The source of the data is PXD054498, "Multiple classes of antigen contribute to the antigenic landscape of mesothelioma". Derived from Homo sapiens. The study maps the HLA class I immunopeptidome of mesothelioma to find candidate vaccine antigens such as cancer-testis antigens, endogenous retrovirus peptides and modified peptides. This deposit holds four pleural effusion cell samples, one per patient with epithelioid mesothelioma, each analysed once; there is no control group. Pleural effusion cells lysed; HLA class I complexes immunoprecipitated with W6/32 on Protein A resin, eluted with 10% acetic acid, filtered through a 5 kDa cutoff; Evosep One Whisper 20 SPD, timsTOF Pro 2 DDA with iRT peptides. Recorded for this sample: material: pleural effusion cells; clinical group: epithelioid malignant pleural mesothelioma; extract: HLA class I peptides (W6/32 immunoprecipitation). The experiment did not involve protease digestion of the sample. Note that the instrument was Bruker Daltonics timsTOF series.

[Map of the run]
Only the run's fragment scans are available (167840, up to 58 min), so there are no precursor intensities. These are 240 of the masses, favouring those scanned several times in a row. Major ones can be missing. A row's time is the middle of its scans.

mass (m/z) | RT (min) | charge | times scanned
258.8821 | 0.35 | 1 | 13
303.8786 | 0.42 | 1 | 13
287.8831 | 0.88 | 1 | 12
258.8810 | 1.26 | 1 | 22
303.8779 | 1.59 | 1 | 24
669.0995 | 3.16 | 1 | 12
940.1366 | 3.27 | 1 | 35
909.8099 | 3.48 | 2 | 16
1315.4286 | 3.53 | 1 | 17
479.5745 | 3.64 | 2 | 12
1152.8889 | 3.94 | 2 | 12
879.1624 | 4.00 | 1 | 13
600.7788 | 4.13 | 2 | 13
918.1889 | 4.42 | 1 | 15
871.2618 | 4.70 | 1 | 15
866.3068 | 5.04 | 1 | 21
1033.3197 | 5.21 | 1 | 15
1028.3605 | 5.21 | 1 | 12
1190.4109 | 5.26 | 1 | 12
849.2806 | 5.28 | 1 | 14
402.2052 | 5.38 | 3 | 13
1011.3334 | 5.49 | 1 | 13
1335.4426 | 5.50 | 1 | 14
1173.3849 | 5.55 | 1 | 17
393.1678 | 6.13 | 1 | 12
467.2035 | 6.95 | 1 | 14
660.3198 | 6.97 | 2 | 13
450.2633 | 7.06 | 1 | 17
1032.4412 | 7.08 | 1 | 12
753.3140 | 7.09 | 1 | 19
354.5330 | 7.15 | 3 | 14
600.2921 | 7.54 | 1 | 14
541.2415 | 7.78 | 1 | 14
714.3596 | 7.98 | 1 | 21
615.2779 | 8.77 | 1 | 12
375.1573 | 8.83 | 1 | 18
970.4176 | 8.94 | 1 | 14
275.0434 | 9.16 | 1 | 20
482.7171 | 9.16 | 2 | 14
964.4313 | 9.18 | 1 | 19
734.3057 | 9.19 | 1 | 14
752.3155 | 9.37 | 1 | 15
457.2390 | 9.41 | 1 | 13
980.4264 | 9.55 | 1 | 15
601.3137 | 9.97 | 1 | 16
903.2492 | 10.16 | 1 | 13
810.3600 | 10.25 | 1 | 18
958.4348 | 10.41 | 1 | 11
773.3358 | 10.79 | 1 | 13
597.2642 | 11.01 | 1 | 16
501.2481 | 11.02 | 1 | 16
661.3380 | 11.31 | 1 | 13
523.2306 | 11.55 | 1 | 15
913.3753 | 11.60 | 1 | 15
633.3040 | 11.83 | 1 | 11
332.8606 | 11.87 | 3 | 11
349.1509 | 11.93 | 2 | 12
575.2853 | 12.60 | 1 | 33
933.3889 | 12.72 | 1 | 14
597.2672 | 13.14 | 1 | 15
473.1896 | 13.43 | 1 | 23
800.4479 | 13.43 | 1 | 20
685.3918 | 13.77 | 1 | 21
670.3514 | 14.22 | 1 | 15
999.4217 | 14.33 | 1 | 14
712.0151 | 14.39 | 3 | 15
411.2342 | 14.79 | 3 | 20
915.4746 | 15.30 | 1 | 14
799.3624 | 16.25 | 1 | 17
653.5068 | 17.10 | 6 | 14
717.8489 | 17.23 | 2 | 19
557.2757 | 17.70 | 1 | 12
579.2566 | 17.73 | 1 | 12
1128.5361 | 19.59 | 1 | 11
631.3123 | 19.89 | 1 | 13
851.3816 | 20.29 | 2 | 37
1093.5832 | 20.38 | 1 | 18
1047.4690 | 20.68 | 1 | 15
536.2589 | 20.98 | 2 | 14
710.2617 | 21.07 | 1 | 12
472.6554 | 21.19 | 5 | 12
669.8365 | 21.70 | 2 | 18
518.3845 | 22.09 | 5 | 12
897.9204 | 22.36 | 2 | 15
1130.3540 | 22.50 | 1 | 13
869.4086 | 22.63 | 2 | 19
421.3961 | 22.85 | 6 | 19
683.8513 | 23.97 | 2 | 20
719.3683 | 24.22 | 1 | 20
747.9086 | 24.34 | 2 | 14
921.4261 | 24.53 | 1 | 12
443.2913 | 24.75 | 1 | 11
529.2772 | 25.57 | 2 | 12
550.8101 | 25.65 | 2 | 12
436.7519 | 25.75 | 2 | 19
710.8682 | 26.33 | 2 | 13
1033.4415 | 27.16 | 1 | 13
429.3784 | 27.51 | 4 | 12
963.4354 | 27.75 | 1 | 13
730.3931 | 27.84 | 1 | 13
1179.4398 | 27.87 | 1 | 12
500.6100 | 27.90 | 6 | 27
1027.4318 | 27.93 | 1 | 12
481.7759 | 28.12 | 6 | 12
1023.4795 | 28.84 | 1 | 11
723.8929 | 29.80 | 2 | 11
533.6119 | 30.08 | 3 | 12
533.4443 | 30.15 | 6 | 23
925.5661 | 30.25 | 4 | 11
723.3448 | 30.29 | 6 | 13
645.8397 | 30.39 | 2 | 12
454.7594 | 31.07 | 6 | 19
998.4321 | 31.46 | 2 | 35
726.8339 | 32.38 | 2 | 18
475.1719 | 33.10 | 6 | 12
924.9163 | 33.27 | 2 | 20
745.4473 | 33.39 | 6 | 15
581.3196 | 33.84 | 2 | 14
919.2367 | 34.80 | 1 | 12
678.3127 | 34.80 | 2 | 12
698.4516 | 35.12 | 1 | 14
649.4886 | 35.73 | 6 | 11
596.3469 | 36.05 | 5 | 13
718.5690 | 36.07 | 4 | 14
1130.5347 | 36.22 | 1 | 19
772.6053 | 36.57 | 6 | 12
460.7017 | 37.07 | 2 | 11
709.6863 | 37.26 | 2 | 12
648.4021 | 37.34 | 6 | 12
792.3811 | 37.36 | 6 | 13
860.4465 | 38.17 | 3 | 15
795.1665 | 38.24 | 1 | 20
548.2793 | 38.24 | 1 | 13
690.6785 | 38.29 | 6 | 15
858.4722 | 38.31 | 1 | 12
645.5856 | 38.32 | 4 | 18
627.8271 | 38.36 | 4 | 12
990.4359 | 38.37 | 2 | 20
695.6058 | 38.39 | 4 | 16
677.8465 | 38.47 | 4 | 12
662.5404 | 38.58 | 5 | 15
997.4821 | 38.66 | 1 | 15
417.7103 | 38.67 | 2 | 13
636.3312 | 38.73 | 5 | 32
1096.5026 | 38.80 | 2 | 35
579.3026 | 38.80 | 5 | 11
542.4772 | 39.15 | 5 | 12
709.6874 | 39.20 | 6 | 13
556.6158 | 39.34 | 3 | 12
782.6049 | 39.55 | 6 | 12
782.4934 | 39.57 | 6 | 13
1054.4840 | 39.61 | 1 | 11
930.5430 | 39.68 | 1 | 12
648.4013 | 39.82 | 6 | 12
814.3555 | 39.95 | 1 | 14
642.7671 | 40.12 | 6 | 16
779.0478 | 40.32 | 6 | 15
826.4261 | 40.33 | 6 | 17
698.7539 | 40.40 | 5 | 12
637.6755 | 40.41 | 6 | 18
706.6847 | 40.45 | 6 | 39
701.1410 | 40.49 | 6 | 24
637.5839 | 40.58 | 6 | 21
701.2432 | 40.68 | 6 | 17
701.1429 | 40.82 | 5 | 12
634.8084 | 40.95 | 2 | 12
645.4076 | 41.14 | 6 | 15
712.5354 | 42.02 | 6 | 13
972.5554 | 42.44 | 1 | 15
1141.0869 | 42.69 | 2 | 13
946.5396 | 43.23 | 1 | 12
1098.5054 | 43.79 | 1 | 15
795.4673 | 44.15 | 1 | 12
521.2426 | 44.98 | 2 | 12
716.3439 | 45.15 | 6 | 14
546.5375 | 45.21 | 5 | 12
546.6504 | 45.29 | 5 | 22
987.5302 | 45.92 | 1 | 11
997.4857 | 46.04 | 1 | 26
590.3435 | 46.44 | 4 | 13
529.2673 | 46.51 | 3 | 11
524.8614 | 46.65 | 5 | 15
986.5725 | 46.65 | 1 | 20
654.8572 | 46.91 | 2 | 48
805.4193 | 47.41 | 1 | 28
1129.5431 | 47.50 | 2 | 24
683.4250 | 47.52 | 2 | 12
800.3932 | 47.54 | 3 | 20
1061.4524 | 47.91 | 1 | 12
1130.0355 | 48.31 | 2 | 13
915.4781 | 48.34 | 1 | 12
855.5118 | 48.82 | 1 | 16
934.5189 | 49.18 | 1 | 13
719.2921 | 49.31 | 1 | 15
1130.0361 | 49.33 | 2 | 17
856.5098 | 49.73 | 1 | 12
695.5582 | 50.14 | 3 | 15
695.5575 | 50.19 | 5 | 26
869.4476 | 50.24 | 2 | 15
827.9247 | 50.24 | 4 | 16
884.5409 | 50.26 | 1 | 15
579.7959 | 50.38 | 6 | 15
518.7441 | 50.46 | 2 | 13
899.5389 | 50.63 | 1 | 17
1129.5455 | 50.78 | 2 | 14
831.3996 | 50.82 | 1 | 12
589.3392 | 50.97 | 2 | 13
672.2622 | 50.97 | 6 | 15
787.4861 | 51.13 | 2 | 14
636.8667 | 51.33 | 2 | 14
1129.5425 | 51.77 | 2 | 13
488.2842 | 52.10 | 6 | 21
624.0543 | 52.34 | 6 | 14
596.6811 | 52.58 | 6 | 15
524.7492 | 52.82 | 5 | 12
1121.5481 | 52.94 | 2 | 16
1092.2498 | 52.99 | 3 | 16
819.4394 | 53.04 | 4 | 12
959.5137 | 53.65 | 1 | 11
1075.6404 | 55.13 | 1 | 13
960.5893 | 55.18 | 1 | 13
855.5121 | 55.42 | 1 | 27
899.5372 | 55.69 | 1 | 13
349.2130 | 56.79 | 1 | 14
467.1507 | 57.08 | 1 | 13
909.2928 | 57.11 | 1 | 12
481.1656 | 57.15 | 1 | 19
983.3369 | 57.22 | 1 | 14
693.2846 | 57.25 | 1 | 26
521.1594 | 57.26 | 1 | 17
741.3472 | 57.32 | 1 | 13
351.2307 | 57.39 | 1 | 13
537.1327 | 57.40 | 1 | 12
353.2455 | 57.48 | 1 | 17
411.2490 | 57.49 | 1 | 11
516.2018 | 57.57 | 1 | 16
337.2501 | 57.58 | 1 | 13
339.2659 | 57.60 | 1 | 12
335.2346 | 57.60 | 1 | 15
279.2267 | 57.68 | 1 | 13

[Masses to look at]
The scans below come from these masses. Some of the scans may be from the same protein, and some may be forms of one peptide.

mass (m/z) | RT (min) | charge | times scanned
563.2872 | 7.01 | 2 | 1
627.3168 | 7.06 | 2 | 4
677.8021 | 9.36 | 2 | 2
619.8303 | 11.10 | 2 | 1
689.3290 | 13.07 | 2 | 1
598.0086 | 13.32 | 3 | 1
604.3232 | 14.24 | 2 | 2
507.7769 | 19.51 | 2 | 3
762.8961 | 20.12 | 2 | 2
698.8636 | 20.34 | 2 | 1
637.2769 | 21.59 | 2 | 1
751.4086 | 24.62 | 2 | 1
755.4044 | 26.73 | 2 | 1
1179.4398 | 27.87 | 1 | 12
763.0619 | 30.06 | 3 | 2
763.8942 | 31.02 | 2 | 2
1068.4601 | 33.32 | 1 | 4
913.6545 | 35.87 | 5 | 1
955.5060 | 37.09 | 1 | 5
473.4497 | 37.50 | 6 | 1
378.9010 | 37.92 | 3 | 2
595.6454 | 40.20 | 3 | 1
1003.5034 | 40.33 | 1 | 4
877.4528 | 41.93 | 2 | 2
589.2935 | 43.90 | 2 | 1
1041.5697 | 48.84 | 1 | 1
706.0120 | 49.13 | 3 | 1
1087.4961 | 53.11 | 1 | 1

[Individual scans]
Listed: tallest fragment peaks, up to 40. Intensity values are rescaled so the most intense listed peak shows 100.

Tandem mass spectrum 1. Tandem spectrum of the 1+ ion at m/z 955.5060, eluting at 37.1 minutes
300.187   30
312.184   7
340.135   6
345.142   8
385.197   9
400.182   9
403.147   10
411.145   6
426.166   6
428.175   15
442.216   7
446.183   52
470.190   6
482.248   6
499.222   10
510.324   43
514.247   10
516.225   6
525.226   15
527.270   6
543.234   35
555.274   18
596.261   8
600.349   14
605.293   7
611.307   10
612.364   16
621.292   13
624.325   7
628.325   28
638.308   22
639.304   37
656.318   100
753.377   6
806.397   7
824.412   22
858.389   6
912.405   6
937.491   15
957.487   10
Proposed sequence: TQDTPIPAL [confident, 99%]
What each peak is:
300.187   30 [y3]
312.184   7 [TPI internal]
340.135   6 [?]
345.142   8 [b3]
385.197   9 [?]
400.182   9 [?]
403.147   10 [?]
411.145   6 [?]
426.166   6 [?]
428.175   15 [b4-H2O]
442.216   7 [?]
446.183   52 [b4]
470.190   6 [?]
482.248   6 [?]
499.222   10 [?]
510.324   43 [y5]
514.247   10 [?]
516.225   6 [?]
525.226   15 [b5-H2O]
527.270   6 [?]
543.234   35 [b5]
555.274   18 [?]
596.261   8 [?]
600.349   14 [?]
605.293   7 [?]
611.307   10 [?]
612.364   16 [?]
621.292   13 [?]
624.325   7 [?]
628.325   28 [a6]
638.308   22 [b6-H2O]
639.304   37 [b6-NH3]
656.318   100 [b6]
753.377   6 [b7]
806.397   7 [b8-H2O]
824.412   22 [b8]
858.389   6 [?]
912.405   6 [?]
937.491   15 [parent-H2O]
957.487   10 [?]

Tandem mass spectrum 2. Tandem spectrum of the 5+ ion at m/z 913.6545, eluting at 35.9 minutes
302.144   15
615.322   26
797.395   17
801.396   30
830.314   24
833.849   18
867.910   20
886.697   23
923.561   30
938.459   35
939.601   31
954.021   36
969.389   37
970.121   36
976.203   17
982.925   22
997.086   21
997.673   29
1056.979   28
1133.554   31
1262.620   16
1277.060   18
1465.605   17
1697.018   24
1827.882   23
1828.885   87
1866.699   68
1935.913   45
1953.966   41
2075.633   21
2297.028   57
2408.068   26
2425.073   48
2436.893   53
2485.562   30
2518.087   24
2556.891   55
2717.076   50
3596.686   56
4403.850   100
Proposed sequence: no reliable match

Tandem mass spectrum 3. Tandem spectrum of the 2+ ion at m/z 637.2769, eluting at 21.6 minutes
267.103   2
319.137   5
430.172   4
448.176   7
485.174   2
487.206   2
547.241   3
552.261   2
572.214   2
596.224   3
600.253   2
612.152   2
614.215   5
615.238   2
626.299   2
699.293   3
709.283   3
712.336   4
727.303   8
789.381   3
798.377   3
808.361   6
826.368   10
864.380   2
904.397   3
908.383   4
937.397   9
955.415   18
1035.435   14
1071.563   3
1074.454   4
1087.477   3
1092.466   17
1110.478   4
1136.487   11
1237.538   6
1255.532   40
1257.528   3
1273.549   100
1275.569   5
Proposed sequence: HTMDELVEHY [confident, 99%]
What each peak is:
267.103   2 [EH internal]
319.137   5 [y2]
430.172   4 [y3-H2O]
448.176   7 [y3]
485.174   2 [b4]
487.206   2 [?]
547.241   3 [y4]
552.261   2 [?]
572.214   2 [?]
596.224   3 [b5-H2O]
600.253   2 [?]
612.152   2 [?]
614.215   5 [b5]
615.238   2 [?]
626.299   2 [?]
699.293   3 [?]
709.283   3 [b6-H2O]
712.336   4 [?]
727.303   8 [b6]
789.381   3 [y6]
798.377   3 [a7]
808.361   6 [b7-H2O]
826.368   10 [b7]
864.380   2 [?]
904.397   3 [y7]
908.383   4 [?]
937.397   9 [b8-H2O]
955.415   18 [b8]
1035.435   14 [y8]
1071.563   3 [?]
1074.454   4 [b9-H2O]
1087.477   3 [?]
1092.466   17 [b9]
1110.478   4 [?]
1136.487   11 [y9]
1237.538   6 [?]
1255.532   40 [?]
1257.528   3 [?]
1273.549   100 [parent]
1275.569   5 [?]

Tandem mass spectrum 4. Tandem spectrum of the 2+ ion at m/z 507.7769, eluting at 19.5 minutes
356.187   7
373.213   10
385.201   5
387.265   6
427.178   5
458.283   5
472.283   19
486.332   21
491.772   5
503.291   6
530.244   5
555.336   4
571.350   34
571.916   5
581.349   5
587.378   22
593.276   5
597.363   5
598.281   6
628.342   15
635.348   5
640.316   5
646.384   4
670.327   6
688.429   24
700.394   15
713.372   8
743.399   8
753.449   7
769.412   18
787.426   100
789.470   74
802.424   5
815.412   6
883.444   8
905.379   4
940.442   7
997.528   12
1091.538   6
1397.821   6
Proposed sequence: unidentified

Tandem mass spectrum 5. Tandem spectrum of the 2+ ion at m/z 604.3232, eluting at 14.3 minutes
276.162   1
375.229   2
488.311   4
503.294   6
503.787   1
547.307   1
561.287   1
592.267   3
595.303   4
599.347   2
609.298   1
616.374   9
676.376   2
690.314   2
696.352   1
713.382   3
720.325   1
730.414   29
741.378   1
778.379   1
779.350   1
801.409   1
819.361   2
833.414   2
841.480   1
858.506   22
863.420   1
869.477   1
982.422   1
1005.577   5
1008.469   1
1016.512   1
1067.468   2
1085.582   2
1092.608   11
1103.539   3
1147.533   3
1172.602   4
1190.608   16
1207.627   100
Proposed sequence: DSFKNQLVTR [confident, 99%]
What each peak is:
276.162   1 [y2]
375.229   2 [y3]
488.311   4 [y4]
503.294   6 [y8++]
503.787   1 [y8++ 13C]
547.307   1 [?]
561.287   1 [?]
592.267   3 [b5]
595.303   4 [?]
599.347   2 [y5-NH3]
609.298   1 [?]
616.374   9 [y5]
676.376   2 [?]
690.314   2 [?]
696.352   1 [?]
713.382   3 [y6-NH3]
720.325   1 [b6]
730.414   29 [y6]
741.378   1 [?]
778.379   1 [?]
779.350   1 [?]
801.409   1 [?]
819.361   2 [?]
833.414   2 [b7]
841.480   1 [y7-NH3]
858.506   22 [y7]
863.420   1 [?]
869.477   1 [?]
982.422   1 [?]
1005.577   5 [y8]
1008.469   1 [?]
1016.512   1 [b9-NH3]
1067.468   2 [?]
1085.582   2 [?]
1092.608   11 [y9]
1103.539   3 [?]
1147.533   3 [?]
1172.602   4 [?]
1190.608   16 [?]
1207.627   100 [parent]

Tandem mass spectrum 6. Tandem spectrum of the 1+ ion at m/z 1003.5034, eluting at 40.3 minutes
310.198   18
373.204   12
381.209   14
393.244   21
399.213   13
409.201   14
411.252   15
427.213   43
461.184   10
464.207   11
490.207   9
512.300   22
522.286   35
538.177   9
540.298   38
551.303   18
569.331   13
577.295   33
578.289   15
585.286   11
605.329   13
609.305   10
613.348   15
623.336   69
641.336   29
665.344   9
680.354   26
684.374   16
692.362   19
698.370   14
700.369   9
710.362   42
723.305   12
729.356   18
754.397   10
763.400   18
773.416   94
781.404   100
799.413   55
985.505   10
Proposed sequence: ETPVLTSAW [confident, 99%]
What each peak is:
310.198   18 [?]
373.204   12 [LTSA internal]
381.209   14 [?]
393.244   21 [?]
399.213   13 [?]
409.201   14 [b4-H2O]
411.252   15 [TPVL internal]
427.213   43 [b4]
461.184   10 [?]
464.207   11 [y4]
490.207   9 [?]
512.300   22 [a5]
522.286   35 [b5-H2O]
538.177   9 [?]
540.298   38 [b5]
551.303   18 [?]
569.331   13 [PVLTSA internal]
577.295   33 [y5]
578.289   15 [y5 13C]
585.286   11 [?]
605.329   13 [?]
609.305   10 [?]
613.348   15 [a6]
623.336   69 [b6-H2O]
641.336   29 [b6]
665.344   9 [?]
680.354   26 [?]
684.374   16 [?]
692.362   19 [?]
698.370   14 [?]
700.369   9 [?]
710.362   42 [b7-H2O]
723.305   12 [?]
729.356   18 [?]
754.397   10 [?]
763.400   18 [?]
773.416   94 [y7]
781.404   100 [b8-H2O]
799.413   55 [b8]
985.505   10 [parent-H2O]

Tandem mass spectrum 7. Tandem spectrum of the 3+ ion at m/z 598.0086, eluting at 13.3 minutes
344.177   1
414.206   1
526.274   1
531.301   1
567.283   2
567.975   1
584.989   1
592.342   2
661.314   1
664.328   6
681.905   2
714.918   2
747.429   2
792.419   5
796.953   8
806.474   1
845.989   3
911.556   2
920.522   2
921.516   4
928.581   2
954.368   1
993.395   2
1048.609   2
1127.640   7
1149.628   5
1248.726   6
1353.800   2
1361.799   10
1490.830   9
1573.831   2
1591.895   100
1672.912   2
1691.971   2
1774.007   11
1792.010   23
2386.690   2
Proposed sequence: TVTELVTKKKPKAEGY [confident, 99%]
What each peak is:
344.177   1 [TEL internal]
414.206   1 [?]
526.274   1 [b5-H2O]
531.301   1 [y14+++]
567.283   2 [y5]
567.975   1 [?]
584.989   1 [?]
592.342   2 [parent-NH3+++]
661.314   1 [?]
664.328   6 [y6]
681.905   2 [?]
714.918   2 [?]
747.429   2 [?]
792.419   5 [y7]
796.953   8 [b15-H2O++]
806.474   1 [?]
845.989   3 [y15++]
911.556   2 [?]
920.522   2 [y8]
921.516   4 [?]
928.581   2 [?]
954.368   1 [?]
993.395   2 [?]
1048.609   2 [y9]
1127.640   7 [?]
1149.628   5 [y10]
1248.726   6 [y11]
1353.800   2 [b12]
1361.799   10 [y12]
1490.830   9 [y13]
1573.831   2 [?]
1591.895   100 [y14]
1672.912   2 [y15-H2O]
1691.971   2 [?]
1774.007   11 [?]
1792.010   23 [parent]
2386.690   2 [?]

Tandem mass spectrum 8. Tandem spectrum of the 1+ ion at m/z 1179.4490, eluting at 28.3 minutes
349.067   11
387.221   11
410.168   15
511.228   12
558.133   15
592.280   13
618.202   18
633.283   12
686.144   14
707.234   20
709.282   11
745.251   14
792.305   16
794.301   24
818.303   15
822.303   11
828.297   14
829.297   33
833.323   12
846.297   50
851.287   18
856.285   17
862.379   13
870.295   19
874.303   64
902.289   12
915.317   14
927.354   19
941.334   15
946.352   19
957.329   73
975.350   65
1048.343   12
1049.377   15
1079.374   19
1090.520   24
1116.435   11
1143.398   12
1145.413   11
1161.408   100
Proposed sequence: THFDDEETW [probable, 95%]
What each peak is:
349.067   11 [?]
387.221   11 [?]
410.168   15 [?]
511.228   12 [?]
558.133   15 [?]
592.280   13 [?]
618.202   18 [?]
633.283   12 [?]
686.144   14 [?]
707.234   20 [?]
709.282   11 [?]
745.251   14 [?]
792.305   16 [?]
794.301   24 [?]
818.303   15 [?]
822.303   11 [?]
828.297   14 [?]
829.297   33 [?]
833.323   12 [?]
846.297   50 [?]
851.287   18 [?]
856.285   17 [b7-H2O]
862.379   13 [?]
870.295   19 [?]
874.303   64 [b7]
902.289   12 [?]
915.317   14 [?]
927.354   19 [?]
941.334   15 [y7]
946.352   19 [?]
957.329   73 [?]
975.350   65 [b8]
1048.343   12 [?]
1049.377   15 [?]
1079.374   19 [?]
1090.520   24 [?]
1116.435   11 [?]
1143.398   12 [?]
1145.413   11 [?]
1161.408   100 [?]

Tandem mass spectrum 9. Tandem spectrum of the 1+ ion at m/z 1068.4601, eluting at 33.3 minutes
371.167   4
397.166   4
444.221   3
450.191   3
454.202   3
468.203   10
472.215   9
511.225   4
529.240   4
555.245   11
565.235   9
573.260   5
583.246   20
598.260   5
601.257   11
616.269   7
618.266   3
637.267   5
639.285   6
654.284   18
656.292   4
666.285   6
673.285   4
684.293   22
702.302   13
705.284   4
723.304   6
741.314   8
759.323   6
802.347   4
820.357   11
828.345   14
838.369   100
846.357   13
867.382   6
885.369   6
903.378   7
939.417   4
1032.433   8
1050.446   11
Proposed sequence: ETPSWTGSGF [confident, 99%]
What each peak is:
371.167   4 [PSW internal]
397.166   4 [?]
444.221   3 [?]
450.191   3 [y5-H2O]
454.202   3 [?]
468.203   10 [y5]
472.215   9 [TPSW internal]
511.225   4 [?]
529.240   4 [PSWTG internal]
555.245   11 [?]
565.235   9 [?]
573.260   5 [a5]
583.246   20 [b5-H2O]
598.260   5 [?]
601.257   11 [b5]
616.269   7 [PSWTGS internal]
618.266   3 [?]
637.267   5 [?]
639.285   6 [?]
654.284   18 [y6]
656.292   4 [?]
666.285   6 [?]
673.285   4 [?]
684.293   22 [b6-H2O]
702.302   13 [b6]
705.284   4 [?]
723.304   6 [y7-H2O]
741.314   8 [y7]
759.323   6 [b7]
802.347   4 [?]
820.357   11 [y8-H2O]
828.345   14 [b8-H2O]
838.369   100 [y8]
846.357   13 [b8]
867.382   6 [?]
885.369   6 [b9-H2O]
903.378   7 [b9]
939.417   4 [y9]
1032.433   8 [?]
1050.446   11 [parent-H2O]

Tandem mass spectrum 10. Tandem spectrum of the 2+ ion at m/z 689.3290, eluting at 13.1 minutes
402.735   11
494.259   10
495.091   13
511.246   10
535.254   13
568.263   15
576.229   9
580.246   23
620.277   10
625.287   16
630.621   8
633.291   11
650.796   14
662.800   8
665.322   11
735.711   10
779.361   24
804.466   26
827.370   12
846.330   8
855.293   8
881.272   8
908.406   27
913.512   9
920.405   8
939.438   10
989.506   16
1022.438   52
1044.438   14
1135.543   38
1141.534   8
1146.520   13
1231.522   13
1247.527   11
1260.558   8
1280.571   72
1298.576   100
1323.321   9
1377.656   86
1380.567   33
Proposed sequence: EIINENGNPSYK [confident, 98%]
What each peak is:
402.735   11 [?]
494.259   10 [y4]
495.091   13 [?]
511.246   10 [?]
535.254   13 [?]
568.263   15 [y10++]
576.229   9 [?]
580.246   23 [?]
620.277   10 [?]
625.287   16 [?]
630.621   8 [?]
633.291   11 [?]
650.796   14 [?]
662.800   8 [?]
665.322   11 [y6]
735.711   10 [?]
779.361   24 [y7]
804.466   26 [?]
827.370   12 [?]
846.330   8 [?]
855.293   8 [?]
881.272   8 [?]
908.406   27 [y8]
913.512   9 [?]
920.405   8 [?]
939.438   10 [?]
989.506   16 [?]
1022.438   52 [y9]
1044.438   14 [?]
1135.543   38 [y10]
1141.534   8 [?]
1146.520   13 [?]
1231.522   13 [b11]
1247.527   11 [?]
1260.558   8 [?]
1280.571   72 [?]
1298.576   100 [?]
1323.321   9 [?]
1377.656   86 [parent]
1380.567   33 [?]

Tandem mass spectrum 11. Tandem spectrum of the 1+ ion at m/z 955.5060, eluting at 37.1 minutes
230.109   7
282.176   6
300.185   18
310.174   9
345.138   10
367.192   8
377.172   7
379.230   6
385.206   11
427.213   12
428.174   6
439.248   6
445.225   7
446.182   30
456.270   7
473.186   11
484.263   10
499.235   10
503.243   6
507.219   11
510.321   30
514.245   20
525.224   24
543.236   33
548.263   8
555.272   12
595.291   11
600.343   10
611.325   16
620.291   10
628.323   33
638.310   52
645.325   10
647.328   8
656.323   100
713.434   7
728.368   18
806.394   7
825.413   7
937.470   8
The same precursor as scan 1 and at about the same time. The peaks in common include scan 1's b3, b4, b5, b6, y3 and y5.
Proposed sequence: TQDTPIPAL [confident, 99%]
What each peak is:
230.109   7 [b2]
282.176   6 [y3-H2O]
300.185   18 [y3]
310.174   9 [?]
345.138   10 [b3]
367.192   8 [?]
377.172   7 [?]
379.230   6 [PIPA internal]
385.206   11 [?]
427.213   12 [DTPI internal]
428.174   6 [b4-H2O]
439.248   6 [?]
445.225   7 [?]
446.182   30 [b4]
456.270   7 [?]
473.186   11 [?]
484.263   10 [?]
499.235   10 [?]
503.243   6 [?]
507.219   11 [?]
510.321   30 [y5]
514.245   20 [?]
525.224   24 [b5-H2O]
543.236   33 [b5]
548.263   8 [?]
555.272   12 [?]
595.291   11 [?]
600.343   10 [?]
611.325   16 [?]
620.291   10 [?]
628.323   33 [a6]
638.310   52 [b6-H2O]
645.325   10 [?]
647.328   8 [?]
656.323   100 [b6]
713.434   7 [?]
728.368   18 [?]
806.394   7 [b8-H2O]
825.413   7 [?]
937.470   8 [parent-H2O]

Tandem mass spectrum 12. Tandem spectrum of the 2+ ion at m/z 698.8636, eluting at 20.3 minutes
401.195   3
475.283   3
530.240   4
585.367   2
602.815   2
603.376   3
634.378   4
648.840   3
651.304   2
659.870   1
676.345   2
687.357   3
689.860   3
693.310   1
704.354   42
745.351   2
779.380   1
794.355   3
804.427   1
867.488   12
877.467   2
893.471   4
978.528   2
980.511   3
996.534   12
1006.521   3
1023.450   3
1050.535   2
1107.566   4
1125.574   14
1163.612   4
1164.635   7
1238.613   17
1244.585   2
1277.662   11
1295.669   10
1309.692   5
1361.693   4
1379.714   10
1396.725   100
Proposed sequence: SALEEYTKKLNT [confident, 99%]
What each peak is:
401.195   3 [b4]
475.283   3 [y4]
530.240   4 [b5]
585.367   2 [y5-H2O]
602.815   2 [?]
603.376   3 [y5]
634.378   4 [?]
648.840   3 [?]
651.304   2 [?]
659.870   1 [?]
676.345   2 [?]
687.357   3 [?]
689.860   3 [parent-H2O++]
693.310   1 [b6]
704.354   42 [?]
745.351   2 [?]
779.380   1 [?]
794.355   3 [b7]
804.427   1 [?]
867.488   12 [y7]
877.467   2 [?]
893.471   4 [?]
978.528   2 [y8-H2O]
980.511   3 [?]
996.534   12 [y8]
1006.521   3 [?]
1023.450   3 [?]
1050.535   2 [b9]
1107.566   4 [y9-H2O]
1125.574   14 [y9]
1163.612   4 [b10]
1164.635   7 [?]
1238.613   17 [?]
1244.585   2 [?]
1277.662   11 [b11]
1295.669   10 [?]
1309.692   5 [y11]
1361.693   4 [?]
1379.714   10 [?]
1396.725   100 [parent]

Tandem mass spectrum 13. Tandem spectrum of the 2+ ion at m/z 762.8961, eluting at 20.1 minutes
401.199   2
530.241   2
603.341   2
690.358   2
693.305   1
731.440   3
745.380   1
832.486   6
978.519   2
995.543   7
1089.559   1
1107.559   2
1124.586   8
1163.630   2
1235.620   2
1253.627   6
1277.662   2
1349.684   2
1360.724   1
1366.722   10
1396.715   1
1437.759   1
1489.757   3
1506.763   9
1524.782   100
Relative to scan 12, this peptide measures about 128.07 Da heavier. Recurring here: scan 12's b4, b5, b6, b10 and b11. Moved by the same mass: scan 12's y4 to 603.341 (y5 here), y5 to 731.440 (y6 here), y7 to 995.543 (y8 here), y8 to 1124.586 (y9 here), y9 to 1253.627 (y10 here).
Proposed sequence: SALEEYTKKLNTQ [confident, 99%]
What each peak is:
401.199   2 [b4]
530.241   2 [b5]
603.341   2 [y5]
690.358   2 [?]
693.305   1 [b6]
731.440   3 [y6]
745.380   1 [?]
832.486   6 [y7]
978.519   2 [y8-NH3]
995.543   7 [y8]
1089.559   1 [?]
1107.559   2 [y9-NH3]
1124.586   8 [y9]
1163.630   2 [b10]
1235.620   2 [y10-H2O]
1253.627   6 [y10]
1277.662   2 [b11]
1349.684   2 [y11-NH3]
1360.724   1 [?]
1366.722   10 [y11]
1396.715   1 [?]
1437.759   1 [y12]
1489.757   3 [?]
1506.763   9 [?]
1524.782   100 [parent]

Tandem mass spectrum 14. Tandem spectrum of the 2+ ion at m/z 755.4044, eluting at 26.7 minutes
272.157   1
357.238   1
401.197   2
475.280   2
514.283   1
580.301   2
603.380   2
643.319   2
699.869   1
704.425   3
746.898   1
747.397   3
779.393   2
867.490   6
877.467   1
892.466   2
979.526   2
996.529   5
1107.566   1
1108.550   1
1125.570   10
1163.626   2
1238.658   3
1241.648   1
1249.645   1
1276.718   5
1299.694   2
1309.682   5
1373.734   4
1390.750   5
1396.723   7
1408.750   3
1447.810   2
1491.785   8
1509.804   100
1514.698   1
Compared with scan 12, the neutral mass is about 113.08 Da heavier. Shared peaks include that scan's y4, y5, y7, y8, y9 and y11. Shifted by that mass: that scan's b4 to 514.283 (b5 here), b5 to 643.319 (b6 here), b9 to 1163.626 (b10 here), b10 to 1276.718 (b11 here), b11 to 1390.750 (b12 here).
Proposed sequence: LSALEEYTKKLNT [confident, 99%]
What each peak is:
272.157   1 [b3]
357.238   1 [?]
401.197   2 [SALE internal]
475.280   2 [y4]
514.283   1 [b5]
580.301   2 [?]
603.380   2 [y5]
643.319   2 [b6]
699.869   1 [?]
704.425   3 [y6]
746.898   1 [parent-NH3++]
747.397   3 [?]
779.393   2 [?]
867.490   6 [y7]
877.467   1 [?]
892.466   2 [?]
979.526   2 [?]
996.529   5 [y8]
1107.566   1 [y9-H2O]
1108.550   1 [y9-NH3]
1125.570   10 [y9]
1163.626   2 [b10]
1238.658   3 [y10]
1241.648   1 [?]
1249.645   1 [?]
1276.718   5 [b11]
1299.694   2 [?]
1309.682   5 [y11]
1373.734   4 [b12-NH3]
1390.750   5 [b12]
1396.723   7 [y12]
1408.750   3 [?]
1447.810   2 [?]
1491.785   8 [?]
1509.804   100 [parent]
1514.698   1 [?]

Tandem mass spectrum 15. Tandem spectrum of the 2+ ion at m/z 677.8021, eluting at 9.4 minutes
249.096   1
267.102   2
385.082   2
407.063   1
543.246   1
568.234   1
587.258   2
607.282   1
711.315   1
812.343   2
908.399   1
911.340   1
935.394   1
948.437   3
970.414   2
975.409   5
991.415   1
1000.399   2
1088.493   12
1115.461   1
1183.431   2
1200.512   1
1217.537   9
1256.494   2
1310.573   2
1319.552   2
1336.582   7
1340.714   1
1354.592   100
Proposed sequence: HEIYTRDGNSY [confident, 99%]
What each peak is:
249.096   1 [b2-H2O]
267.102   2 [b2]
385.082   2 [?]
407.063   1 [?]
543.246   1 [b4]
568.234   1 [?]
587.258   2 [b10++]
607.282   1 [?]
711.315   1 [y6]
812.343   2 [y7]
908.399   1 [?]
911.340   1 [?]
935.394   1 [?]
948.437   3 [?]
970.414   2 [?]
975.409   5 [y8]
991.415   1 [?]
1000.399   2 [?]
1088.493   12 [y9]
1115.461   1 [?]
1183.431   2 [?]
1200.512   1 [y10-NH3]
1217.537   9 [y10]
1256.494   2 [?]
1310.573   2 [?]
1319.552   2 [?]
1336.582   7 [?]
1340.714   1 [?]
1354.592   100 [parent]

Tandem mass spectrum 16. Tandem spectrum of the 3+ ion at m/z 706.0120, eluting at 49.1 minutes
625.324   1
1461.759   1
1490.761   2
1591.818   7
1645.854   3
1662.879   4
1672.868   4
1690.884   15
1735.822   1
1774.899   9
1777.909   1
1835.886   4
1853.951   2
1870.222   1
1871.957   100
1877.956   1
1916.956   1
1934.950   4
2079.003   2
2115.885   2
Proposed sequence: DEPPQSPWDRVKDLATVY [possible, 60%]
What each peak is:
625.324   1 [?]
1461.759   1 [?]
1490.761   2 [?]
1591.818   7 [?]
1645.854   3 [b14-H2O]
1662.879   4 [?]
1672.868   4 [?]
1690.884   15 [?]
1735.822   1 [?]
1774.899   9 [y15]
1777.909   1 [?]
1835.886   4 [b16]
1853.951   2 [y16-H2O]
1870.222   1 [?]
1871.957   100 [y16]
1877.956   1 [?]
1916.956   1 [b17-H2O]
1934.950   4 [b17]
2079.003   2 [?]
2115.885   2 [?]

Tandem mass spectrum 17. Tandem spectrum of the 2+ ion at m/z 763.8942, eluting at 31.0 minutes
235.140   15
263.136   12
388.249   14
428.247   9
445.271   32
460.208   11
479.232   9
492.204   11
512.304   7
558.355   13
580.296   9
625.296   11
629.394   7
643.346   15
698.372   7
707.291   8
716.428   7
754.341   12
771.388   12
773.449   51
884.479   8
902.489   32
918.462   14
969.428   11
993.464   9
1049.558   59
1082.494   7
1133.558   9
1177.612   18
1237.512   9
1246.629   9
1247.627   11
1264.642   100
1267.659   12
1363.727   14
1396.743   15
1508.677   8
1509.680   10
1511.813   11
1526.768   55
Proposed sequence: YVSQFEGSALGKQL [confident, 99%]
What each peak is:
235.140   15 [a2]
263.136   12 [b2]
388.249   14 [y3]
428.247   9 [y4-NH3]
445.271   32 [y4]
460.208   11 [b4-H2O]
479.232   9 [?]
492.204   11 [SQFE internal]
512.304   7 [?]
558.355   13 [y5]
580.296   9 [y11-H2O++]
625.296   11 [b5]
629.394   7 [y6]
643.346   15 [?]
698.372   7 [?]
707.291   8 [?]
716.428   7 [y7]
754.341   12 [b6]
771.388   12 [?]
773.449   51 [y8]
884.479   8 [y9-H2O]
902.489   32 [y9]
918.462   14 [?]
969.428   11 [b9]
993.464   9 [?]
1049.558   59 [y10]
1082.494   7 [b10]
1133.558   9 [?]
1177.612   18 [y11]
1237.512   9 [?]
1246.629   9 [y12-H2O]
1247.627   11 [y12-NH3]
1264.642   100 [y12]
1267.659   12 [b12]
1363.727   14 [y13]
1396.743   15 [?]
1508.677   8 [?]
1509.680   10 [?]
1511.813   11 [?]
1526.768   55 [parent]

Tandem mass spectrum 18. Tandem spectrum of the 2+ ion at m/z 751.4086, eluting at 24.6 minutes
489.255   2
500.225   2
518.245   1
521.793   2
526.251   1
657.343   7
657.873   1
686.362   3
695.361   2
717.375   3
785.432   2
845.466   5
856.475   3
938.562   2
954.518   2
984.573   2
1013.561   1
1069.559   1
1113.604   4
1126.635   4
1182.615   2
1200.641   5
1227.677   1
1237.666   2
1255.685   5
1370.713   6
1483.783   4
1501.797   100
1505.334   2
Proposed sequence: STLSEKAKPALEDL [confident, 99%]
What each peak is:
489.255   2 [y4]
500.225   2 [?]
518.245   1 [b5]
521.793   2 [?]
526.251   1 [PALED internal]
657.343   7 [y6]
657.873   1 [?]
686.362   3 [?]
695.361   2 [?]
717.375   3 [b7]
785.432   2 [y7]
845.466   5 [b8]
856.475   3 [y8]
938.562   2 [?]
954.518   2 [?]
984.573   2 [y9]
1013.561   1 [b10]
1069.559   1 [?]
1113.604   4 [y10]
1126.635   4 [b11]
1182.615   2 [?]
1200.641   5 [y11]
1227.677   1 [a12]
1237.666   2 [b12-H2O]
1255.685   5 [b12]
1370.713   6 [b13]
1483.783   4 [?]
1501.797   100 [parent]
1505.334   2 [?]

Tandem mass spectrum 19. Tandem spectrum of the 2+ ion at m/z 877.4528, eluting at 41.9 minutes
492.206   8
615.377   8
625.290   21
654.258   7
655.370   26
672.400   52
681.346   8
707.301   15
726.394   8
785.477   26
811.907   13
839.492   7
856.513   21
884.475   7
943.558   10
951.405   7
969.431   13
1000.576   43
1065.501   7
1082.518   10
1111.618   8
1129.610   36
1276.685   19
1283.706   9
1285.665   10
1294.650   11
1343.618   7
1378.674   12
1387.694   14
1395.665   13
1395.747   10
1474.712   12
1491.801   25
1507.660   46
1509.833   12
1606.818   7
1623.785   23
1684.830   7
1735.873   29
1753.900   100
Against scan 17, this peptide measures about 227.12 Da heavier. The peaks in common include scan 17's b5, b9 and b10. Shifted by that mass: that scan's y3 to 615.377 (y5 here), y4 to 672.400 (y6 here), y5 to 785.477 (y7 here), y6 to 856.513 (y8 here), y7 to 943.558 (y9 here).
Proposed sequence: YVSQFEGSALGKQLNL [confident, 99%]
What each peak is:
492.206   8 [SQFE internal]
615.377   8 [y5]
625.290   21 [b5]
654.258   7 [?]
655.370   26 [y6-NH3]
672.400   52 [y6]
681.346   8 [?]
707.301   15 [?]
726.394   8 [?]
785.477   26 [y7]
811.907   13 [b15++]
839.492   7 [y8-NH3]
856.513   21 [y8]
884.475   7 [?]
943.558   10 [y9]
951.405   7 [b9-H2O]
969.431   13 [b9]
1000.576   43 [y10]
1065.501   7 [b10-NH3]
1082.518   10 [b10]
1111.618   8 [y11-H2O]
1129.610   36 [y11]
1276.685   19 [y12]
1283.706   9 [?]
1285.665   10 [?]
1294.650   11 [?]
1343.618   7 [?]
1378.674   12 [b13-NH3]
1387.694   14 [y13-NH3]
1395.665   13 [b13]
1395.747   10 [?]
1474.712   12 [y14-NH3]
1491.801   25 [y14]
1507.660   46 [?]
1509.833   12 [?]
1606.818   7 [?]
1623.785   23 [?]
1684.830   7 [?]
1735.873   29 [?]
1753.900   100 [parent]

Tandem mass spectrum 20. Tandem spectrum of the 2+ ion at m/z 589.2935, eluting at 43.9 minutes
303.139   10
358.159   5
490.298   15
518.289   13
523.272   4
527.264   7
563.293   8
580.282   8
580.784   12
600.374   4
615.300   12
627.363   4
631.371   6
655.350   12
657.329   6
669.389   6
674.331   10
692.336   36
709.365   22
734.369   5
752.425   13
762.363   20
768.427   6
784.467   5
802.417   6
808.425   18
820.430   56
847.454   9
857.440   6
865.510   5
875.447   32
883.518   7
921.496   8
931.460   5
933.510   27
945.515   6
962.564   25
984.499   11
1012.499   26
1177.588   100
Proposed sequence: DEIKEFLHF [confident, 99%]
What each peak is:
303.139   10 [y2]
358.159   5 [b3]
490.298   15 [?]
518.289   13 [IKEF internal]
523.272   4 [y8-NH3++]
527.264   7 [EFLH internal]
563.293   8 [y4]
580.282   8 [parent-H2O++]
580.784   12 [parent-NH3++]
600.374   4 [?]
615.300   12 [b5]
627.363   4 [?]
631.371   6 [?]
655.350   12 [?]
657.329   6 [?]
669.389   6 [?]
674.331   10 [y5-H2O]
692.336   36 [y5]
709.365   22 [?]
734.369   5 [a6]
752.425   13 [?]
762.363   20 [b6]
768.427   6 [?]
784.467   5 [?]
802.417   6 [y6-H2O]
808.425   18 [?]
820.430   56 [y6]
847.454   9 [a7]
857.440   6 [b7-H2O]
865.510   5 [?]
875.447   32 [b7]
883.518   7 [?]
921.496   8 [?]
931.460   5 [?]
933.510   27 [y7]
945.515   6 [?]
962.564   25 [?]
984.499   11 [a8]
1012.499   26 [b8]
1177.588   100 [parent]

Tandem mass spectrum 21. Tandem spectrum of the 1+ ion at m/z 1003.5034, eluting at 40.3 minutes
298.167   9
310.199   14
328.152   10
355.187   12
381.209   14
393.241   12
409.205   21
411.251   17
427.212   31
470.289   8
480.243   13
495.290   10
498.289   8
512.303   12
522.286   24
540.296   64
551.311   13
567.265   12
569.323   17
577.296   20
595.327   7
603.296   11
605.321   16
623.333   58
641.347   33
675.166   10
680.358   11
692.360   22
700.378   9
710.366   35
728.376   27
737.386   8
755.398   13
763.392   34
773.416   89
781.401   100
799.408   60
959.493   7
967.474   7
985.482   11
The same precursor as scan 6 and at about the same time. Recurring here: that scan's b4, b5, b6, b8, y5 and y7.
Proposed sequence: ETPVLTSAW [confident, 99%]
What each peak is:
298.167   9 [?]
310.199   14 [?]
328.152   10 [b3]
355.187   12 [?]
381.209   14 [?]
393.241   12 [?]
409.205   21 [b4-H2O]
411.251   17 [TPVL internal]
427.212   31 [b4]
470.289   8 [?]
480.243   13 [?]
495.290   10 [?]
498.289   8 [PVLTS internal]
512.303   12 [a5]
522.286   24 [b5-H2O]
540.296   64 [b5]
551.311   13 [?]
567.265   12 [?]
569.323   17 [PVLTSA internal]
577.296   20 [y5]
595.327   7 [?]
603.296   11 [?]
605.321   16 [?]
623.333   58 [b6-H2O]
641.347   33 [b6]
675.166   10 [?]
680.358   11 [?]
692.360   22 [?]
700.378   9 [a7]
710.366   35 [b7-H2O]
728.376   27 [b7]
737.386   8 [?]
755.398   13 [y7-H2O]
763.392   34 [?]
773.416   89 [y7]
781.401   100 [b8-H2O]
799.408   60 [b8]
959.493   7 [?]
967.474   7 [?]
985.482   11 [parent-H2O]

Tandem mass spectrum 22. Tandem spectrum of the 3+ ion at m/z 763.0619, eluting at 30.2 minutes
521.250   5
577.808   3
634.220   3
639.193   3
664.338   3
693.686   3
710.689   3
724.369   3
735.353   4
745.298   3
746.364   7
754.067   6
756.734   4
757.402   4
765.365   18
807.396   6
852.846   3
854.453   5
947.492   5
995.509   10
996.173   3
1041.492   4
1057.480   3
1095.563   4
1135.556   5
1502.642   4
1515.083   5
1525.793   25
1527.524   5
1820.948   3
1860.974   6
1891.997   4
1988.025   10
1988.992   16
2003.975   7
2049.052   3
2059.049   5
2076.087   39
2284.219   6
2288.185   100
Proposed sequence: unknown

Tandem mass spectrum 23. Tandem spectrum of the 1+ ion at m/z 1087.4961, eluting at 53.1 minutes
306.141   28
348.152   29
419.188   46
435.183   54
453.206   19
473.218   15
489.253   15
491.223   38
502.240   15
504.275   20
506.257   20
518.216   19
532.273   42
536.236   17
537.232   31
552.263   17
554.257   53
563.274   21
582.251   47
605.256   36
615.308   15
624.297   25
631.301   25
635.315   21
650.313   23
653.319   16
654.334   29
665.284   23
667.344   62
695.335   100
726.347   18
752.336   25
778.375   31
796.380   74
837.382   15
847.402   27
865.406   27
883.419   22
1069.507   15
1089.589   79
Proposed sequence: YAAEFLTSW [confident, 99%]
What each peak is:
306.141   28 [b3]
348.152   29 [AEF internal]
419.188   46 [AAEF internal]
435.183   54 [b4]
453.206   19 [?]
473.218   15 [?]
489.253   15 [?]
491.223   38 [?]
502.240   15 [?]
504.275   20 [?]
506.257   20 [y4]
518.216   19 [?]
532.273   42 [?]
536.236   17 [?]
537.232   31 [?]
552.263   17 [?]
554.257   53 [a5]
563.274   21 [?]
582.251   47 [b5]
605.256   36 [?]
615.308   15 [?]
624.297   25 [?]
631.301   25 [?]
635.315   21 [y5-H2O]
650.313   23 [?]
653.319   16 [y5]
654.334   29 [?]
665.284   23 [?]
667.344   62 [a6]
695.335   100 [b6]
726.347   18 [?]
752.336   25 [?]
778.375   31 [b7-H2O]
796.380   74 [b7]
837.382   15 [?]
847.402   27 [?]
865.406   27 [b8-H2O]
883.419   22 [b8]
1069.507   15 [?]
1089.589   79 [?]

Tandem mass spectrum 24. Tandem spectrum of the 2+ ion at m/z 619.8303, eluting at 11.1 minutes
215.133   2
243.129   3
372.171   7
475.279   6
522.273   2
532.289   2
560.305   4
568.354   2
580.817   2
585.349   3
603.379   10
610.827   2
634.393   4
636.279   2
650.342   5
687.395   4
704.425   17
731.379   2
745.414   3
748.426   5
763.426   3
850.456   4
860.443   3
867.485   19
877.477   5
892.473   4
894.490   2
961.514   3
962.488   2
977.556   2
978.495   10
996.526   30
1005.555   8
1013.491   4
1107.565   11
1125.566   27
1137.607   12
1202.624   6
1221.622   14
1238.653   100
Relative to scan 12, the neutral mass is about 158.07 Da lighter. Shared peaks include that scan's y4, y5, y7, y8 and y9. Shifted by that mass: that scan's b4 to 243.129 (b2 here), b5 to 372.171 (b3 here), b7 to 636.279 (b5 here), b9 to 892.473 (b7 here), b10 to 1005.555 (b8 here).
Proposed sequence: LEEYTKKLNT [confident, 99%]
What each peak is:
215.133   2 [a2]
243.129   3 [b2]
372.171   7 [b3]
475.279   6 [y4]
522.273   2 [?]
532.289   2 [?]
560.305   4 [b9++]
568.354   2 [?]
580.817   2 [?]
585.349   3 [?]
603.379   10 [y5]
610.827   2 [parent-H2O++]
634.393   4 [?]
636.279   2 [b5]
650.342   5 [?]
687.395   4 [y6-NH3]
704.425   17 [y6]
731.379   2 [?]
745.414   3 [?]
748.426   5 [?]
763.426   3 [?]
850.456   4 [y7-NH3]
860.443   3 [?]
867.485   19 [y7]
877.477   5 [?]
892.473   4 [b7]
894.490   2 [?]
961.514   3 [?]
962.488   2 [?]
977.556   2 [a8]
978.495   10 [y8-H2O]
996.526   30 [y8]
1005.555   8 [b8]
1013.491   4 [?]
1107.565   11 [y9-H2O]
1125.566   27 [y9]
1137.607   12 [?]
1202.624   6 [?]
1221.622   14 [?]
1238.653   100 [parent]

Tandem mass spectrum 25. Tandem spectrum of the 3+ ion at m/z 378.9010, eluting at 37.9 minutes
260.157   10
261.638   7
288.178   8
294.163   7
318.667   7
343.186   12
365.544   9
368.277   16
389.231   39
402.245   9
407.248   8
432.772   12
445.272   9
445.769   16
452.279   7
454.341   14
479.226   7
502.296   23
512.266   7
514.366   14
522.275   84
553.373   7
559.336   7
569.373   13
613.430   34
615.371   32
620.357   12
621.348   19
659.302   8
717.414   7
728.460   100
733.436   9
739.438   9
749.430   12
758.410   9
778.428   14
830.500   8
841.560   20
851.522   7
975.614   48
Proposed sequence: RHLDVRILL [probable, 90%]
What each peak is:
260.157   10 [?]
261.638   7 [b4++]
288.178   8 [?]
294.163   7 [b2]
318.667   7 [?]
343.186   12 [?]
365.544   9 [?]
368.277   16 [?]
389.231   39 [b6++]
402.245   9 [?]
407.248   8 [b3]
432.772   12 [?]
445.272   9 [?]
445.769   16 [b7++]
452.279   7 [?]
454.341   14 [?]
479.226   7 [?]
502.296   23 [b8++]
512.266   7 [?]
514.366   14 [y4]
522.275   84 [b4]
553.373   7 [?]
559.336   7 [?]
569.373   13 [?]
613.430   34 [y5]
615.371   32 [?]
620.357   12 [?]
621.348   19 [b5]
659.302   8 [?]
717.414   7 [?]
728.460   100 [y6]
733.436   9 [?]
739.438   9 [?]
749.430   12 [?]
758.410   9 [?]
778.428   14 [?]
830.500   8 [?]
841.560   20 [y7]
851.522   7 [?]
975.614   48 [?]

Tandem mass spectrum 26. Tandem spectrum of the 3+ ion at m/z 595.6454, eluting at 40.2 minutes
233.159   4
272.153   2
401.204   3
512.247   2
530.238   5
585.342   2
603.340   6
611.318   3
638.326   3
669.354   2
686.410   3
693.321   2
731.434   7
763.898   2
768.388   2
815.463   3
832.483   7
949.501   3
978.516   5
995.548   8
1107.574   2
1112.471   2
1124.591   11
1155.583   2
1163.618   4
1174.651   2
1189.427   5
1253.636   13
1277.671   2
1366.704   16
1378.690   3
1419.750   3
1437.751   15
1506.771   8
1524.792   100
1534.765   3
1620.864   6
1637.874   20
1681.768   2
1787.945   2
Compared with scan 13, the neutral mass is about 260.14 Da heavier. Shared peaks include scan 13's y5, y6, y7, y8, y9, y10, y11 and y12.
Proposed sequence: FLSALEEYTKKLNTQ [confident, 99%]
What each peak is:
233.159   4 [a2]
272.153   2 [?]
401.204   3 [SALE internal]
512.247   2 [?]
530.238   5 [?]
585.342   2 [y5-H2O]
603.340   6 [y5]
611.318   3 [?]
638.326   3 [?]
669.354   2 [?]
686.410   3 [?]
693.321   2 [?]
731.434   7 [y6]
763.898   2 [?]
768.388   2 [?]
815.463   3 [y7-NH3]
832.483   7 [y7]
949.501   3 [?]
978.516   5 [y8-NH3]
995.548   8 [y8]
1107.574   2 [y9-NH3]
1112.471   2 [?]
1124.591   11 [y9]
1155.583   2 [?]
1163.618   4 [?]
1174.651   2 [?]
1189.427   5 [?]
1253.636   13 [y10]
1277.671   2 [?]
1366.704   16 [y11]
1378.690   3 [?]
1419.750   3 [y12-H2O]
1437.751   15 [y12]
1506.771   8 [y13-H2O]
1524.792   100 [y13]
1534.765   3 [?]
1620.864   6 [b14-H2O]
1637.874   20 [y14]
1681.768   2 [?]
1787.945   2 [?]

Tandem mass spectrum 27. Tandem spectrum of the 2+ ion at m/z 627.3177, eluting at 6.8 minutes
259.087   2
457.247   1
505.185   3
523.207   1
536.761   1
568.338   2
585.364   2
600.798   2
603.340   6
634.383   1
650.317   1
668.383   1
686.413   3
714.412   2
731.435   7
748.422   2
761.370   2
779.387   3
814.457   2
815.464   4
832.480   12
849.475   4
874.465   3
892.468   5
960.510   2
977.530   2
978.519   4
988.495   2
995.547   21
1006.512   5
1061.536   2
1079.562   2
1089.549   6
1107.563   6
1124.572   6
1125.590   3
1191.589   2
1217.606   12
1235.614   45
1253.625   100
Relative to scan 13, this peptide measures about 271.16 Da lighter. Recurring here: scan 13's y5, y6, y7, y8 and y9. Shifted by that mass: scan 13's b5 to 259.087 (b2 here), b10 to 892.468 (b7 here), b11 to 1006.512 (b8 here).
Proposed sequence: EEYTKKLNTQ [confident, 99%]
What each peak is:
259.087   2 [b2]
457.247   1 [?]
505.185   3 [b4-H2O]
523.207   1 [b4]
536.761   1 [?]
568.338   2 [?]
585.364   2 [?]
600.798   2 [?]
603.340   6 [y5]
634.383   1 [?]
650.317   1 [?]
668.383   1 [?]
686.413   3 [?]
714.412   2 [y6-NH3]
731.435   7 [y6]
748.422   2 [?]
761.370   2 [b6-H2O]
779.387   3 [b6]
814.457   2 [?]
815.464   4 [y7-NH3]
832.480   12 [y7]
849.475   4 [?]
874.465   3 [b7-H2O]
892.468   5 [b7]
960.510   2 [?]
977.530   2 [y8-H2O]
978.519   4 [y8-NH3]
988.495   2 [b8-H2O]
995.547   21 [y8]
1006.512   5 [b8]
1061.536   2 [?]
1079.562   2 [a9]
1089.549   6 [b9-H2O]
1107.563   6 [b9]
1124.572   6 [y9]
1125.590   3 [y9 13C]
1191.589   2 [?]
1217.606   12 [?]
1235.614   45 [?]
1253.625   100 [parent]

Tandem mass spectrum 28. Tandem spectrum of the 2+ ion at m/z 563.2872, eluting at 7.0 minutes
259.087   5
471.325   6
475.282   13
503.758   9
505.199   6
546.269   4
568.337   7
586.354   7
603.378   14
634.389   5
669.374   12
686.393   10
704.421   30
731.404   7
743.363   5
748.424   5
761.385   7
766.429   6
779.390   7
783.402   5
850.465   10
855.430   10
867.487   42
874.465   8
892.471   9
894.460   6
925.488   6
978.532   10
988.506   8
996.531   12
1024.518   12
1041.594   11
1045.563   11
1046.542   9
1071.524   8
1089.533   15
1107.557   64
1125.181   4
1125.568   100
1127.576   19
Relative to scan 24, this peptide measures about 113.09 Da lighter. Recurring here: scan 24's y4, y5, y6, y7 and y8. Moved by the same mass, divided by the ion's charge: scan 24's b3 to 259.087 (b2 here), b7 to 779.390 (b6 here), b8 to 892.471 (b7 here), b9++ to 503.758 (b8++ here).
Proposed sequence: EEYTKKLNT [confident, 99%]
What each peak is:
259.087   5 [b2]
471.325   6 [TKKL internal]
475.282   13 [y4]
503.758   9 [b8++]
505.199   6 [b4-H2O]
546.269   4 [?]
568.337   7 [?]
586.354   7 [y5-NH3]
603.378   14 [y5]
634.389   5 [?]
669.374   12 [?]
686.393   10 [?]
704.421   30 [y6]
731.404   7 [?]
743.363   5 [?]
748.424   5 [?]
761.385   7 [b6-H2O]
766.429   6 [?]
779.390   7 [b6]
783.402   5 [?]
850.465   10 [y7-NH3]
855.430   10 [?]
867.487   42 [y7]
874.465   8 [b7-H2O]
892.471   9 [b7]
894.460   6 [?]
925.488   6 [?]
978.532   10 [y8-H2O]
988.506   8 [b8-H2O]
996.531   12 [y8]
1024.518   12 [?]
1041.594   11 [?]
1045.563   11 [?]
1046.542   9 [?]
1071.524   8 [?]
1089.533   15 [?]
1107.557   64 [?]
1125.181   4 [?]
1125.568   100 [parent]
1127.576   19 [?]

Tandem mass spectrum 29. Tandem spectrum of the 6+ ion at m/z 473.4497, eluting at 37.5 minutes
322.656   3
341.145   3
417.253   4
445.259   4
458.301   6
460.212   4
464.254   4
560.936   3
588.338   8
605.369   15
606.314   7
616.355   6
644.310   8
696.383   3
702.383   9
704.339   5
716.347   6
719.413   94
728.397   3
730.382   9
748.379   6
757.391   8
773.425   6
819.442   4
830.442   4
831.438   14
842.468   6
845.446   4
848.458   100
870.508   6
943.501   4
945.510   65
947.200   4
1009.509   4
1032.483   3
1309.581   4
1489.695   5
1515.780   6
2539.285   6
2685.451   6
Proposed sequence: unidentified

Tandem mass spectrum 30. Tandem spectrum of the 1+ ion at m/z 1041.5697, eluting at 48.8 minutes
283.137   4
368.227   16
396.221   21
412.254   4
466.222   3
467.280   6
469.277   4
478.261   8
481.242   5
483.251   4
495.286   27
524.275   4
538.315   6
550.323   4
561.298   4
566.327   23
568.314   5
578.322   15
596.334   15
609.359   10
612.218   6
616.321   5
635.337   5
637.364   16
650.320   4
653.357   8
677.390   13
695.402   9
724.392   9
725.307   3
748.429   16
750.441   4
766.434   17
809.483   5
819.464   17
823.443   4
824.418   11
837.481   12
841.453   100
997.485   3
Proposed sequence: SIPQGIVAAW [confident, 99%]
What each peak is:
283.137   4 [PQG internal]
368.227   16 [?]
396.221   21 [IPQG internal]
412.254   4 [?]
466.222   3 [b5-NH3]
467.280   6 [?]
469.277   4 [?]
478.261   8 [?]
481.242   5 [?]
483.251   4 [b5]
495.286   27 [PQGIV internal]
524.275   4 [?]
538.315   6 [?]
550.323   4 [?]
561.298   4 [?]
566.327   23 [PQGIVA internal]
568.314   5 [?]
578.322   15 [b6-H2O]
596.334   15 [b6]
609.359   10 [?]
612.218   6 [?]
616.321   5 [y6]
635.337   5 [?]
637.364   16 [?]
650.320   4 [?]
653.357   8 [?]
677.390   13 [b7-H2O]
695.402   9 [b7]
724.392   9 [?]
725.307   3 [?]
748.429   16 [b8-H2O]
750.441   4 [?]
766.434   17 [b8]
809.483   5 [a9]
819.464   17 [b9-H2O]
823.443   4 [?]
824.418   11 [y8-NH3]
837.481   12 [b9]
841.453   100 [y8]
997.485   3 [?]

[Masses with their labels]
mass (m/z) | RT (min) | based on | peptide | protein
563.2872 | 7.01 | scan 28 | EEYTKKLNT | APOA1
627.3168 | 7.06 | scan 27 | EEYTKKLNTQ | APOA1
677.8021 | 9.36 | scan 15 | HEIYTRDGNSY | LY75
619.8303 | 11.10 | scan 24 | LEEYTKKLNT | APOA1
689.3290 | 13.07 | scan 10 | EIINENGNPSYK | TXNDC12
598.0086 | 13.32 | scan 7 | TVTELVTKKKPKAEGY | FTSJ3
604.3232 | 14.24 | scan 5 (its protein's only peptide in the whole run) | DSFKNQLVTR | PISD (rests on one peptide)
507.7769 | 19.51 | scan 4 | unknown | -
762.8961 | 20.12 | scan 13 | SALEEYTKKLNTQ | APOA1
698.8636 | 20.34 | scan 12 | SALEEYTKKLNT | APOA1
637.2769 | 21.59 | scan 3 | HTMDELVEHY | NCK2
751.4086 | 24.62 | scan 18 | STLSEKAKPALEDL | APOA1
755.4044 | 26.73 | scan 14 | LSALEEYTKKLNT | APOA1
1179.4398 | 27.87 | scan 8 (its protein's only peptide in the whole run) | THFDDEETW | MMP25 (rests on one peptide)
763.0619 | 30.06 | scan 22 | unknown | -
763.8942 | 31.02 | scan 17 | YVSQFEGSALGKQL | APOA1
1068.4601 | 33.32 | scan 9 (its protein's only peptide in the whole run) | ETPSWTGSGF | LAMB2 (rests on one peptide)
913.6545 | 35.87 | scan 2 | unknown | -
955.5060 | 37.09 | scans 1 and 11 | TQDTPIPAL | MINDY4
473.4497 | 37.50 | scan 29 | unknown | -
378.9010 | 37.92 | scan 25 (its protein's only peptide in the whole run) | RHLDVRILL | COASY (rests on one peptide)
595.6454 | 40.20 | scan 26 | FLSALEEYTKKLNTQ | APOA1
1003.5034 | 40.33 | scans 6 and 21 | ETPVLTSAW | MINDY4
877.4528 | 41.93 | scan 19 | YVSQFEGSALGKQLNL | APOA1
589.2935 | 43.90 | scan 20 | DEIKEFLHF | LY75
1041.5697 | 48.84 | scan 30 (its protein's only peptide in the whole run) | SIPQGIVAAW | MSLN (rests on one peptide)
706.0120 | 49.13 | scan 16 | DEPPQSPWDRVKDLATVY (uncertain) | APOA1, if the peptide is right
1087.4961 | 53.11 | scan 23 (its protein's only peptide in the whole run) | YAAEFLTSW | ANO10 (rests on one peptide)

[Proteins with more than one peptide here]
- Scans 1, 6, 11 and 21: 2 peptides of Probable ubiquitin carboxyl-terminal hydrolase MINDY-4 (MINDY4, Q4G0A6). These scans cover residues 90-98 and 171-179 of its 757 residues.
- Scans 12, 13, 14, 17, 18, 19, 24, 26, 27 and 28: 10 peptides of Apolipoprotein A-I (APOA1, P02647). These scans cover residues 53-68, 225-238 and 253-267 of its 267 residues. Scan 16 may belong here too.
- Scans 15 and 20: 2 peptides of Lymphocyte antigen 75 (LY75, O60449). These scans cover residues 155-165 and 692-700 of its 1722 residues.